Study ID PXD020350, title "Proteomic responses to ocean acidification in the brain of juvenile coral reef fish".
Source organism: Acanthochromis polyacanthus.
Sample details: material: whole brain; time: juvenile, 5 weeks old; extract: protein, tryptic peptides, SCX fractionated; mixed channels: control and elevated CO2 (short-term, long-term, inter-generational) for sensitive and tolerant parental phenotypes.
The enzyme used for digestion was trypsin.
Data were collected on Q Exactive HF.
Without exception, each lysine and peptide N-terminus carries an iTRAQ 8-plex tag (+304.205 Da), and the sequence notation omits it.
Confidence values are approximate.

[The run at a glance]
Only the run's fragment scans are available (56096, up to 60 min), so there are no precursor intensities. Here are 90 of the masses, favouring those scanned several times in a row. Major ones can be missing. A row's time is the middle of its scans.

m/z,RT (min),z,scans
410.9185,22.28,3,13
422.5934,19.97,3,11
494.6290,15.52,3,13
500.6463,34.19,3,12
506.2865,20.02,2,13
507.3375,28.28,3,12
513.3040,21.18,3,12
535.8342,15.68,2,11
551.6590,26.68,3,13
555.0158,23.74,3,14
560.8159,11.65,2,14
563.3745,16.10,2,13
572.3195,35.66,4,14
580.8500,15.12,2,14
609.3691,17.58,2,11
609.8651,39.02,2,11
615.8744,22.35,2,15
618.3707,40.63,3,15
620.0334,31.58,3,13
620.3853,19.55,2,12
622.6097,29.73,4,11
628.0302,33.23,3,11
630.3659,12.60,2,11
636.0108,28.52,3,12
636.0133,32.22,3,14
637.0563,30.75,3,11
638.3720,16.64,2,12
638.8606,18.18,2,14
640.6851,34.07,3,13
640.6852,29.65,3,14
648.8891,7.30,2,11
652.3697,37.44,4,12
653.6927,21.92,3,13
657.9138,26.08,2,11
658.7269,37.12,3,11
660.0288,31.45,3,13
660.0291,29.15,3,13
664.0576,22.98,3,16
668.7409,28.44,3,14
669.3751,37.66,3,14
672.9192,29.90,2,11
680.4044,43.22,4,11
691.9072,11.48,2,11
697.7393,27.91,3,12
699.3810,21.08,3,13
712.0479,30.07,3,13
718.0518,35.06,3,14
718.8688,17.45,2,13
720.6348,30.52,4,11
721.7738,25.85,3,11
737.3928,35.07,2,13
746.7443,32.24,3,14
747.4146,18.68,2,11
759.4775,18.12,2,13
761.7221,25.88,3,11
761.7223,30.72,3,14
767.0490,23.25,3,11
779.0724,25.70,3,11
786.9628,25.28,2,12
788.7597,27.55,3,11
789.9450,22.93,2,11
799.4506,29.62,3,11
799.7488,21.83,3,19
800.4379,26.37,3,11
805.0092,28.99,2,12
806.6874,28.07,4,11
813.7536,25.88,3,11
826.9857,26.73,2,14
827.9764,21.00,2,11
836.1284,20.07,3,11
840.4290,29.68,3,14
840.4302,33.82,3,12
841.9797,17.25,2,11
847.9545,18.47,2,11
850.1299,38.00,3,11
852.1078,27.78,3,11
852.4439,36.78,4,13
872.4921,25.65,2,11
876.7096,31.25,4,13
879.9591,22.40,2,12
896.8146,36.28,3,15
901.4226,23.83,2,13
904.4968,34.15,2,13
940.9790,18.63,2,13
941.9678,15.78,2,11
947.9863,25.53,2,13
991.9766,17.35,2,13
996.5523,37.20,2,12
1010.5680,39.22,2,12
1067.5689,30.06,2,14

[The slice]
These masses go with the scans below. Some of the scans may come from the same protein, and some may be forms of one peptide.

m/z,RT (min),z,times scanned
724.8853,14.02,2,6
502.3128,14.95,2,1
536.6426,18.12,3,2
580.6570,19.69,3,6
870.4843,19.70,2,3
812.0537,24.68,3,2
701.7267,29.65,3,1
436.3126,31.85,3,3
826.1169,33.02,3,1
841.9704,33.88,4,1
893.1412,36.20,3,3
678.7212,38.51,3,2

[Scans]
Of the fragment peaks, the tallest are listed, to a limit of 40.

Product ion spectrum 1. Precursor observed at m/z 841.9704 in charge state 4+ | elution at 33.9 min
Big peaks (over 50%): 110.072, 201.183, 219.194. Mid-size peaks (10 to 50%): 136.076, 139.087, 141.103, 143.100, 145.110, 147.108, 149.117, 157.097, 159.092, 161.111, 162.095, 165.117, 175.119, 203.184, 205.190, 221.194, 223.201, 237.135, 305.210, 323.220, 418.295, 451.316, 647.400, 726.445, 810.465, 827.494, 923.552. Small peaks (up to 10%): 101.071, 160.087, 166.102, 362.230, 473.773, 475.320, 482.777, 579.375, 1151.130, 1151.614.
Call: GLTAYLPGKDEVWFDVHTFQK picked at isotope +1
Confidence: very high
Protein: Neutral alpha-glucosidase AB (A0A3Q1EZT4)
Fragment annotation:
| m/z | ion |
|---|---|
| 451.316 | y1 |
| 579.375 | y2 |
| 726.445 | y3 |
| 827.494 | y4 |
| 482.777 | y5++ |
| 362.230 | b1 |
| 475.320 | b2 |
| 647.400 | b4 |
| 810.465 | b5 |
| 923.552 | b6 |
| 1151.130 | b15++ |
| 473.773 | y5-H2O++ |
| 101.071 | imm(Q) |
| 110.072 | imm(H) |
| 136.076 | imm(Y) |
| 159.092 | imm(W) |
| 305.210 | whole tag |

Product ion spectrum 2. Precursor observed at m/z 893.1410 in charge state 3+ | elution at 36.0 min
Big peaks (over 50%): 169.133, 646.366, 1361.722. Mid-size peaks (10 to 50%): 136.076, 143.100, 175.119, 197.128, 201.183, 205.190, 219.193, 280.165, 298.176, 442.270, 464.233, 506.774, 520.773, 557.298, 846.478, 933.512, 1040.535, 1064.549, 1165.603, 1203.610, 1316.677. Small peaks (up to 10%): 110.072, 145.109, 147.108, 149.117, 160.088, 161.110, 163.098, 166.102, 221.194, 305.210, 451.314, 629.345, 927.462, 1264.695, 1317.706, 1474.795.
Call: HN(deam)GAQNLYIPVTMSSIPVFQR
Confidence: high
Protein: Neutral alpha-glucosidase AB (A0A3Q1EZT4)
Fragment annotation:
| m/z | ion |
|---|---|
| 175.119 | y1 |
| 646.366 | y5 |
| 846.478 | y7 |
| 933.512 | y8 |
| 1064.549 | y9 |
| 1165.603 | y10 |
| 1264.695 | y11 |
| 1361.722 | y12 |
| 1474.795 | y13 |
| 442.270 | b1 |
| 557.298 | b2 |
| 927.462 | b6 |
| 464.233 | b6++ |
| 1040.535 | b7 |
| 520.773 | b7++ |
| 1203.610 | b8 |
| 1316.677 | b9 |
| 629.345 | y5-NH3 |
| 169.133 | int. PV-CO |
| 197.128 | int. PV |
| 280.165 | int. PVT-H2O |
| 298.176 | int. PVT |
| 110.072 | imm(H) |
| 136.076 | imm(Y) |
| 305.210 | whole tag |

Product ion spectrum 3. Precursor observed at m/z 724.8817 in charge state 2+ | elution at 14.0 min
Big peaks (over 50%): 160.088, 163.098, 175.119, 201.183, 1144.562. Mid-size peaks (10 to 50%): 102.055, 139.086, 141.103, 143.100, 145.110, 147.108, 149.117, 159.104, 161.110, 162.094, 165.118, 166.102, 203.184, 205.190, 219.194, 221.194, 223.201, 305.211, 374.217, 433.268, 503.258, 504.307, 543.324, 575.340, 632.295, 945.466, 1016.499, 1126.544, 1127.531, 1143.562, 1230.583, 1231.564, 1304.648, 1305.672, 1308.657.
Call: QAALEEEQAR
Confidence: very high
Protein: Phosphatidylinositol-binding clathrin assembly protein (A0A3Q1G3R3)
Fragment annotation:
| m/z | ion |
|---|---|
| 175.119 | y1 |
| 374.217 | y3 |
| 503.258 | y4 |
| 632.295 | y5 |
| 945.466 | y8 |
| 1016.499 | y9 |
| 433.268 | b1 |
| 504.307 | b2 |
| 575.340 | b3 |
| 102.055 | imm(E) |
| 305.211 | whole tag |

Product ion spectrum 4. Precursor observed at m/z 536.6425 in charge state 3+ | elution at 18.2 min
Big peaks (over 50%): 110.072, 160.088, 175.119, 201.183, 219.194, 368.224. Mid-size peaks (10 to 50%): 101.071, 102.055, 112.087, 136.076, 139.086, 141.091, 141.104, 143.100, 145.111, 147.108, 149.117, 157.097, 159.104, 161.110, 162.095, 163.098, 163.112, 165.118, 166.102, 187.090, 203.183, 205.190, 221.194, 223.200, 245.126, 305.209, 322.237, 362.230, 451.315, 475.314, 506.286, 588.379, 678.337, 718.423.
Call: SGGVERPFVLSR
Confidence: high
Protein: Neutral alpha-glucosidase AB (A0A3Q1EZT4)
Fragment annotation:
| m/z | ion |
|---|---|
| 175.119 | y1 |
| 718.423 | y6 |
| 506.286 | b3 |
| 245.126 | y2-NH3 |
| 102.055 | imm(E) |
| 112.087 | imm(R-NH3) |

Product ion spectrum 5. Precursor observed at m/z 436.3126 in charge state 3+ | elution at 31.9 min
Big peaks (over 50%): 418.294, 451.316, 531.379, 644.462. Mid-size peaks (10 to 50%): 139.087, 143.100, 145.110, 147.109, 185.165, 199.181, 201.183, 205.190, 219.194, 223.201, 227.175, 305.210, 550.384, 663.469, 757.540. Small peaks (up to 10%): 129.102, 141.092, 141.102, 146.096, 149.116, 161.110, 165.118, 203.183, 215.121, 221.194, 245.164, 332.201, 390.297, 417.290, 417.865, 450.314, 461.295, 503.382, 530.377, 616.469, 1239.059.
Call: no reliable match

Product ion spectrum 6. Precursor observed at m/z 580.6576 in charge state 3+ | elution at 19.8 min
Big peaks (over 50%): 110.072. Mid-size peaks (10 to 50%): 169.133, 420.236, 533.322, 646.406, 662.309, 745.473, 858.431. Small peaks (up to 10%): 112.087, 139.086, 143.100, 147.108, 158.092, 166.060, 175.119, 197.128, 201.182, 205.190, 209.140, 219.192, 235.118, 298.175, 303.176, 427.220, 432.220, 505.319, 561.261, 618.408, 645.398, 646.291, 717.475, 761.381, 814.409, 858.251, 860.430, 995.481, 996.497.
Call: DLLVHPVTEEGAR
Confidence: very high
Protein: Neutral alpha-glucosidase AB (A0A3Q1EZT4)
Fragment annotation:
| m/z | ion |
|---|---|
| 175.119 | y1 |
| 303.176 | y3 |
| 432.220 | y4 |
| 561.261 | y5 |
| 662.309 | y6 |
| 761.381 | y7 |
| 858.431 | y8 |
| 995.481 | y9 |
| 420.236 | b1 |
| 533.322 | b2 |
| 646.406 | b3 |
| 745.473 | b4 |
| 158.092 | y1-NH3 |
| 618.408 | a3 |
| 717.475 | a4 |
| 169.133 | int. PV-CO |
| 197.128 | int. PV |
| 235.118 | int. HP |
| 298.175 | int. PVT |
| 427.220 | int. PVTE |
| 110.072 | imm(H) |
| 112.087 | imm(R-NH3) |

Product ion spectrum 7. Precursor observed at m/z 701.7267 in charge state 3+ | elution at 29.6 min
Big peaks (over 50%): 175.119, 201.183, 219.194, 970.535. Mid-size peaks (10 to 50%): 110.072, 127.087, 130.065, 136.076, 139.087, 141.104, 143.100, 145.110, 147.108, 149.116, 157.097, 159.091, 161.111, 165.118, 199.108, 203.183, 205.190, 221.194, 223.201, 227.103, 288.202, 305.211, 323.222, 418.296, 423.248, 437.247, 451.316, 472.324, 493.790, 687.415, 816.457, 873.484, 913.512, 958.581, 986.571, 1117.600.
Call: REPWLFGPENTALIR
Confidence: very high
Protein: Neutral alpha-glucosidase AB (A0A3Q1EZT4)
Fragment annotation:
| m/z | ion |
|---|---|
| 175.119 | y1 |
| 288.202 | y2 |
| 472.324 | y4 |
| 816.457 | y7 |
| 913.512 | y8 |
| 970.535 | y9 |
| 1117.600 | y10 |
| 687.415 | b3 |
| 873.484 | b4 |
| 437.247 | b4++ |
| 986.571 | b5 |
| 493.790 | b5++ |
| 958.581 | a5 |
| 159.091 | imm(W) |
| 305.211 | whole tag |

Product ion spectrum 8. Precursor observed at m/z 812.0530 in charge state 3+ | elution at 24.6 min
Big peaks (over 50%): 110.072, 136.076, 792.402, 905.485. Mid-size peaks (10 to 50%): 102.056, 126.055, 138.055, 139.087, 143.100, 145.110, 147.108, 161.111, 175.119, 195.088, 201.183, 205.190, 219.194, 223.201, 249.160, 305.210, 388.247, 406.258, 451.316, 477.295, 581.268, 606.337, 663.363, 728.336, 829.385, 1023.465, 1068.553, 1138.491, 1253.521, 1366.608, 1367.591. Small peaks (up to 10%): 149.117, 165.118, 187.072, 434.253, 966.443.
Call: TAEGELYIDDGHTFNYER
Confidence: very high
Protein: Neutral alpha-glucosidase AB (A0A3Q1EZT4)
Fragment annotation:
| m/z | ion |
|---|---|
| 175.119 | y1 |
| 581.268 | y4 |
| 728.336 | y5 |
| 829.385 | y6 |
| 966.443 | y7 |
| 1023.465 | y8 |
| 1138.491 | y9 |
| 1253.521 | y10 |
| 1366.608 | y11 |
| 406.258 | b1 |
| 477.295 | b2 |
| 606.337 | b3 |
| 663.363 | b4 |
| 792.402 | b5 |
| 905.485 | b6 |
| 1068.553 | b7 |
| 187.072 | int. EG |
| 195.088 | int. GH |
| 102.056 | imm(E) |
| 110.072 | imm(H) |
| 136.076 | imm(Y) |
| 305.210 | whole tag |

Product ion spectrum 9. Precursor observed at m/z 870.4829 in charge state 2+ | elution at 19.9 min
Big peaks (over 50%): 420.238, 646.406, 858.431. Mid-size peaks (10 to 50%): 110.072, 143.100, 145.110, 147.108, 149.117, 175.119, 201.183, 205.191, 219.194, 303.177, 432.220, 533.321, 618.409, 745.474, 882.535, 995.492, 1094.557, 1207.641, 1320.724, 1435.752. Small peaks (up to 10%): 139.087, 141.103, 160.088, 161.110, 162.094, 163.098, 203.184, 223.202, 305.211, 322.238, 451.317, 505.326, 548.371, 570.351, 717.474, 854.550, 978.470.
The same neutral mass as scan 6, at another charge and at about the same time. Shared peaks include that scan's b2, b3, b4, y1, y3, y4, y8 and y9.
Call: DLLVHPVTEEGAR
Confidence: very high
Protein: Neutral alpha-glucosidase AB (A0A3Q1EZT4)
Fragment annotation:
| m/z | ion |
|---|---|
| 175.119 | y1 |
| 303.177 | y3 |
| 432.220 | y4 |
| 858.431 | y8 |
| 995.492 | y9 |
| 1094.557 | y10 |
| 1207.641 | y11 |
| 1320.724 | y12 |
| 420.238 | b1 |
| 533.321 | b2 |
| 646.406 | b3 |
| 745.474 | b4 |
| 882.535 | b5 |
| 978.470 | y9-NH3 |
| 505.326 | a2 |
| 618.409 | a3 |
| 110.072 | imm(H) |
| 305.211 | whole tag |

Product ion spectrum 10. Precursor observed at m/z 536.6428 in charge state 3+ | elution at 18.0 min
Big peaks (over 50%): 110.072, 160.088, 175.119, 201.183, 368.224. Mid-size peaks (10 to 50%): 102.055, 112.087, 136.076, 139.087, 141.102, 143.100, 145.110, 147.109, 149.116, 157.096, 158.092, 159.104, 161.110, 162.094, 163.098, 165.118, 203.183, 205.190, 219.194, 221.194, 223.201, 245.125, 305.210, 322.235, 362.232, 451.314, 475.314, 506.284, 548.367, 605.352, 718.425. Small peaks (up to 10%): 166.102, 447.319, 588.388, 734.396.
Same precursor as scan 4 and at about the same time. Recurring here: that scan's b3, y1 and y6.
Call: SGGVERPFVLSR
Confidence: high
Protein: Neutral alpha-glucosidase AB (A0A3Q1EZT4)
Fragment annotation:
| m/z | ion |
|---|---|
| 175.119 | y1 |
| 718.425 | y6 |
| 506.284 | b3 |
| 605.352 | b4 |
| 734.396 | b5 |
| 158.092 | y1-NH3 |
| 245.125 | y2-NH3 |
| 102.055 | imm(E) |
| 112.087 | imm(R-NH3) |
| 305.210 | whole tag |

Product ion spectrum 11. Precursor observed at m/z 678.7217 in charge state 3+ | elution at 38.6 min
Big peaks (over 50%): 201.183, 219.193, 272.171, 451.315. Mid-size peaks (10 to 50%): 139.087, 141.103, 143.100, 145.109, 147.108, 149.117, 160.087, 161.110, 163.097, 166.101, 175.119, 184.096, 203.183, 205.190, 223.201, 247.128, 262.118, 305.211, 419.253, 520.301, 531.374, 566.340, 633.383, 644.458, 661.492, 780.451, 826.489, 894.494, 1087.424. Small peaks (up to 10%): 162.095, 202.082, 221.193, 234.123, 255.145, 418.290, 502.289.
Call: NTLFNLSNFLDK
Confidence: very high
Protein: Phosphatidylinositol-binding clathrin assembly protein (A0A3Q1G3R3)
Fragment annotation:
| m/z | ion |
|---|---|
| 451.315 | y1 |
| 566.340 | y2 |
| 826.489 | y4 |
| 419.253 | b1 |
| 520.301 | b2 |
| 633.383 | b3 |
| 780.451 | b4 |
| 894.494 | b5 |
| 502.289 | b2-H2O |
| 305.211 | whole tag |

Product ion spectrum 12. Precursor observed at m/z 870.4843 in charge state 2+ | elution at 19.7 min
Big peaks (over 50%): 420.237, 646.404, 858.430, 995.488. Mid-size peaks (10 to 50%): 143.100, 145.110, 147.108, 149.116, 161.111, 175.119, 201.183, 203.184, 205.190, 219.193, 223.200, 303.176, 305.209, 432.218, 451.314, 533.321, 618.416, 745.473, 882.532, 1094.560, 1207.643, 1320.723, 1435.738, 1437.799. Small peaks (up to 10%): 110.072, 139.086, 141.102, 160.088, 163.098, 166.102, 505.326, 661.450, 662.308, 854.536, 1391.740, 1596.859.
The same precursor as scan 9 and at about the same time. The peaks in common include that scan's y1, y3, y4, y8, y9, y10, y11 and y12.
Call: DLLVHPVTEEGAR
Confidence: very high
Protein: Neutral alpha-glucosidase AB (A0A3Q1EZT4)
Fragment annotation:
| m/z | ion |
|---|---|
| 175.119 | y1 |
| 303.176 | y3 |
| 432.218 | y4 |
| 662.308 | y6 |
| 858.430 | y8 |
| 995.488 | y9 |
| 1094.560 | y10 |
| 1207.643 | y11 |
| 1320.723 | y12 |
| 420.237 | b1 |
| 533.321 | b2 |
| 646.404 | b3 |
| 745.473 | b4 |
| 882.532 | b5 |
| 505.326 | a2 |
| 618.416 | a3 |
| 854.536 | a5 |
| 110.072 | imm(H) |
| 305.209 | whole tag |

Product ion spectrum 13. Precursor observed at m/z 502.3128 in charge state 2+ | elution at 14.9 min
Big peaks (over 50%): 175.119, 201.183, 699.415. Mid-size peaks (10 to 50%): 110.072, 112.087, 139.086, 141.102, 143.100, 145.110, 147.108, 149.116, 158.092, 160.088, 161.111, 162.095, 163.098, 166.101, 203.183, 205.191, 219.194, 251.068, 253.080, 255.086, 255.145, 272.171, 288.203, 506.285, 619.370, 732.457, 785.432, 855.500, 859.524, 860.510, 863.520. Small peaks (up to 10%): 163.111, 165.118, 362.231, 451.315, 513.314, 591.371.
Call: GGSIIPR
Confidence: very high
Protein: Neutral alpha-glucosidase AB (A0A3Q1EZT4)
Fragment annotation:
| m/z | ion |
|---|---|
| 175.119 | y1 |
| 272.171 | y2 |
| 362.231 | b1 |
| 506.285 | b3 |
| 619.370 | b4 |
| 732.457 | b5 |
| 158.092 | y1-NH3 |
| 255.145 | y2-NH3 |
| 591.371 | a4 |
| 112.087 | imm(R-NH3) |

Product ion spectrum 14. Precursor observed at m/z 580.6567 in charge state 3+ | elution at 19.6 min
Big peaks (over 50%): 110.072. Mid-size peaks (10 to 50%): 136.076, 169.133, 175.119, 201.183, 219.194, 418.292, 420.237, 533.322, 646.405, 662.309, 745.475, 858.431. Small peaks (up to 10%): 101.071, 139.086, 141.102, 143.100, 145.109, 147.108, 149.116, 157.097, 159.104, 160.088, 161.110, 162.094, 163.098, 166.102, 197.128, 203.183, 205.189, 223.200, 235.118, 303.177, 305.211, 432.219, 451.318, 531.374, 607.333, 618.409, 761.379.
The same precursor as scan 6 and at about the same time. Recurring here: scan 6's b3, b4, y1, y3, y4, y6, y7 and y8.
Call: DLLVHPVTEEGAR
Confidence: very high
Protein: Neutral alpha-glucosidase AB (A0A3Q1EZT4)
Fragment annotation:
| m/z | ion |
|---|---|
| 175.119 | y1 |
| 303.177 | y3 |
| 432.219 | y4 |
| 662.309 | y6 |
| 761.379 | y7 |
| 858.431 | y8 |
| 420.237 | b1 |
| 533.322 | b2 |
| 646.405 | b3 |
| 745.475 | b4 |
| 618.409 | a3 |
| 169.133 | int. PV-CO |
| 197.128 | int. PV |
| 235.118 | int. HP |
| 110.072 | imm(H) |
| 305.211 | whole tag |

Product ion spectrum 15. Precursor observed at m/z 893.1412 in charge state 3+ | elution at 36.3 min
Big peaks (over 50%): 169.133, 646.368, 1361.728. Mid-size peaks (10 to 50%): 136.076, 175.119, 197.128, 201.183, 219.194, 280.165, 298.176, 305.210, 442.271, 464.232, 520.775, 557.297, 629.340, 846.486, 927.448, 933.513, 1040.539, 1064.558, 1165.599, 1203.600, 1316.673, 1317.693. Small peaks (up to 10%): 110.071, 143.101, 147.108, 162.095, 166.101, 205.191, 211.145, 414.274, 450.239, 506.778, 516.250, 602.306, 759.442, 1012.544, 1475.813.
The same precursor as scan 2 and at about the same time. Recurring here: scan 2's b9, y1, y5, y7, y8, y9, y10 and y12.
Call: HN(deam)GAQNLYIPVTMSSIPVFQR
Confidence: high
Protein: Neutral alpha-glucosidase AB (A0A3Q1EZT4)
Fragment annotation:
| m/z | ion |
|---|---|
| 175.119 | y1 |
| 450.239 | y3 |
| 646.368 | y5 |
| 759.442 | y6 |
| 846.486 | y7 |
| 933.513 | y8 |
| 1064.558 | y9 |
| 1165.599 | y10 |
| 1361.728 | y12 |
| 442.271 | b1 |
| 557.297 | b2 |
| 927.448 | b6 |
| 464.232 | b6++ |
| 1040.539 | b7 |
| 520.775 | b7++ |
| 1203.600 | b8 |
| 602.306 | b8++ |
| 1316.673 | b9 |
| 629.340 | y5-NH3 |
| 414.274 | a1 |
| 1012.544 | a7 |
| 169.133 | int. PV-CO |
| 197.128 | int. PV |
| 211.145 | int. IP |
| 280.165 | int. PVT-H2O |
| 298.176 | int. PVT |
| 516.250 | int. PVTMS |
| 110.071 | imm(H) |
| 136.076 | imm(Y) |
| 305.210 | whole tag |

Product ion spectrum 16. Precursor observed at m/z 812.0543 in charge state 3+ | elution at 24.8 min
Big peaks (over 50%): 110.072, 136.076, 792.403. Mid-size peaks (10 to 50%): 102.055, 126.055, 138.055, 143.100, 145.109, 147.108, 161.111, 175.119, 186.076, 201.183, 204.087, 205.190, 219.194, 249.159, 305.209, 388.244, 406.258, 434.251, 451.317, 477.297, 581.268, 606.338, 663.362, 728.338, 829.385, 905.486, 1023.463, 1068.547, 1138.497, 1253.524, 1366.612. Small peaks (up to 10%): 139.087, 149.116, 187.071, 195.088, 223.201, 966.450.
The same precursor as scan 8 and at about the same time. Recurring here: that scan's y4, y5, y6, y7, y8, y9, y10 and y11.
Call: TAEGELYIDDGHTFNYER
Confidence: very high
Protein: Neutral alpha-glucosidase AB (A0A3Q1EZT4)
Fragment annotation:
| m/z | ion |
|---|---|
| 175.119 | y1 |
| 581.268 | y4 |
| 728.338 | y5 |
| 829.385 | y6 |
| 966.450 | y7 |
| 1023.463 | y8 |
| 1138.497 | y9 |
| 1253.524 | y10 |
| 1366.612 | y11 |
| 406.258 | b1 |
| 477.297 | b2 |
| 606.338 | b3 |
| 663.362 | b4 |
| 792.403 | b5 |
| 905.486 | b6 |
| 1068.547 | b7 |
| 187.071 | int. EG |
| 195.088 | int. GH |
| 102.055 | imm(E) |
| 110.072 | imm(H) |
| 136.076 | imm(Y) |

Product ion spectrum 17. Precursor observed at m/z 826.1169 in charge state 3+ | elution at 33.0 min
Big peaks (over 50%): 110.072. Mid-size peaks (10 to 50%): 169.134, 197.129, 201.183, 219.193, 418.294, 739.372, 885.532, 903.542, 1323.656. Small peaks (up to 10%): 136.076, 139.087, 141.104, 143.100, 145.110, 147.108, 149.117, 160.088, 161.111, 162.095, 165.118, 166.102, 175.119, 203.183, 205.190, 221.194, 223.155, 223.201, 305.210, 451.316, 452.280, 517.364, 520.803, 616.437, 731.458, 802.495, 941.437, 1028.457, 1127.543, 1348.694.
Call: LVVDATHLPVVSSDGVSFSSR
Confidence: very high
Protein: Phosphatidylinositol-binding clathrin assembly protein (A0A3Q1G3R3)
Fragment annotation:
| m/z | ion |
|---|---|
| 175.119 | y1 |
| 739.372 | y7 |
| 941.437 | y9 |
| 1028.457 | y10 |
| 1127.543 | y11 |
| 1323.656 | y13 |
| 418.294 | b1 |
| 517.364 | b2 |
| 616.437 | b3 |
| 731.458 | b4 |
| 802.495 | b5 |
| 903.542 | b6 |
| 520.803 | b7++ |
| 885.532 | b6-H2O |
| 169.134 | int. PV-CO |
| 197.129 | int. PV |
| 110.072 | imm(H) |
| 305.210 | whole tag |

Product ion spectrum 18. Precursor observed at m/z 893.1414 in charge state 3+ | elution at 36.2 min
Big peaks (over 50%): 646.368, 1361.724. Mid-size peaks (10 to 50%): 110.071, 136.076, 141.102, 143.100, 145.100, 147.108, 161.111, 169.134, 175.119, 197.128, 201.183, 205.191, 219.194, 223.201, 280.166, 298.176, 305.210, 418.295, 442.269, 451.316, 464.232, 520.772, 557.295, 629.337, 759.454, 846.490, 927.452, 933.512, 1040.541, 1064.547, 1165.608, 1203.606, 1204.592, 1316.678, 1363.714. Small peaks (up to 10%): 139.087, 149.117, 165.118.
Same precursor as scan 15 and at about the same time. Shared peaks include scan 15's y1, y5, y6, y7, y8, y9, y10 and y12.
Call: HN(deam)GAQNLYIPVTMSSIPVFQR
Confidence: high
Protein: Neutral alpha-glucosidase AB (A0A3Q1EZT4)
Fragment annotation:
| m/z | ion |
|---|---|
| 175.119 | y1 |
| 646.368 | y5 |
| 759.454 | y6 |
| 846.490 | y7 |
| 933.512 | y8 |
| 1064.547 | y9 |
| 1165.608 | y10 |
| 1361.724 | y12 |
| 442.269 | b1 |
| 557.295 | b2 |
| 927.452 | b6 |
| 464.232 | b6++ |
| 1040.541 | b7 |
| 520.772 | b7++ |
| 1203.606 | b8 |
| 1316.678 | b9 |
| 629.337 | y5-NH3 |
| 169.134 | int. PV-CO |
| 197.128 | int. PV |
| 280.166 | int. PVT-H2O |
| 298.176 | int. PVT |
| 110.071 | imm(H) |
| 136.076 | imm(Y) |
| 305.210 | whole tag |

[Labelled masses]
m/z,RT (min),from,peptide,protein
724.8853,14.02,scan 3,QAALEEEQAR,Phosphatidylinositol-binding clathrin assembly protein (A0A3Q1G3R3)
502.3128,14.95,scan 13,GGSIIPR,Neutral alpha-glucosidase AB (A0A3Q1EZT4)
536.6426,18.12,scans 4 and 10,SGGVERPFVLSR,Neutral alpha-glucosidase AB (A0A3Q1EZT4)
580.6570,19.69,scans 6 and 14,DLLVHPVTEEGAR,Neutral alpha-glucosidase AB (A0A3Q1EZT4)
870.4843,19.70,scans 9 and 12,DLLVHPVTEEGAR,Neutral alpha-glucosidase AB (A0A3Q1EZT4)
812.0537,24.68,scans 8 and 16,TAEGELYIDDGHTFNYER,Neutral alpha-glucosidase AB (A0A3Q1EZT4)
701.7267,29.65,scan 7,REPWLFGPENTALIR,Neutral alpha-glucosidase AB (A0A3Q1EZT4)
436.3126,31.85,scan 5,unknown,-
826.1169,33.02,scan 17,LVVDATHLPVVSSDGVSFSSR,Phosphatidylinositol-binding clathrin assembly protein (A0A3Q1G3R3)
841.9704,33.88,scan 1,GLTAYLPGKDEVWFDVHTFQK picked at isotope +1,Neutral alpha-glucosidase AB (A0A3Q1EZT4)
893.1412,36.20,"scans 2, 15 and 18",HN(deam)GAQNLYIPVTMSSIPVFQR,Neutral alpha-glucosidase AB (A0A3Q1EZT4)
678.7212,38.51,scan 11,NTLFNLSNFLDK,Phosphatidylinositol-binding clathrin assembly protein (A0A3Q1G3R3)

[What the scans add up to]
- Scans 1, 2, 4, 6, 7, 8, 9, 10, 12, 13, 14, 15, 16 and 18: 7 peptides of Neutral alpha-glucosidase AB (A0A3Q1EZT4). These scans cover residues 599-610, 692-706, 759-820 and 847-864 of its 951 residues.
- Scans 3, 11 and 17: 3 peptides of Phosphatidylinositol-binding clathrin assembly protein (A0A3Q1G3R3). These scans cover residues 101-112, 329-338 and 444-464 of its 736 residues.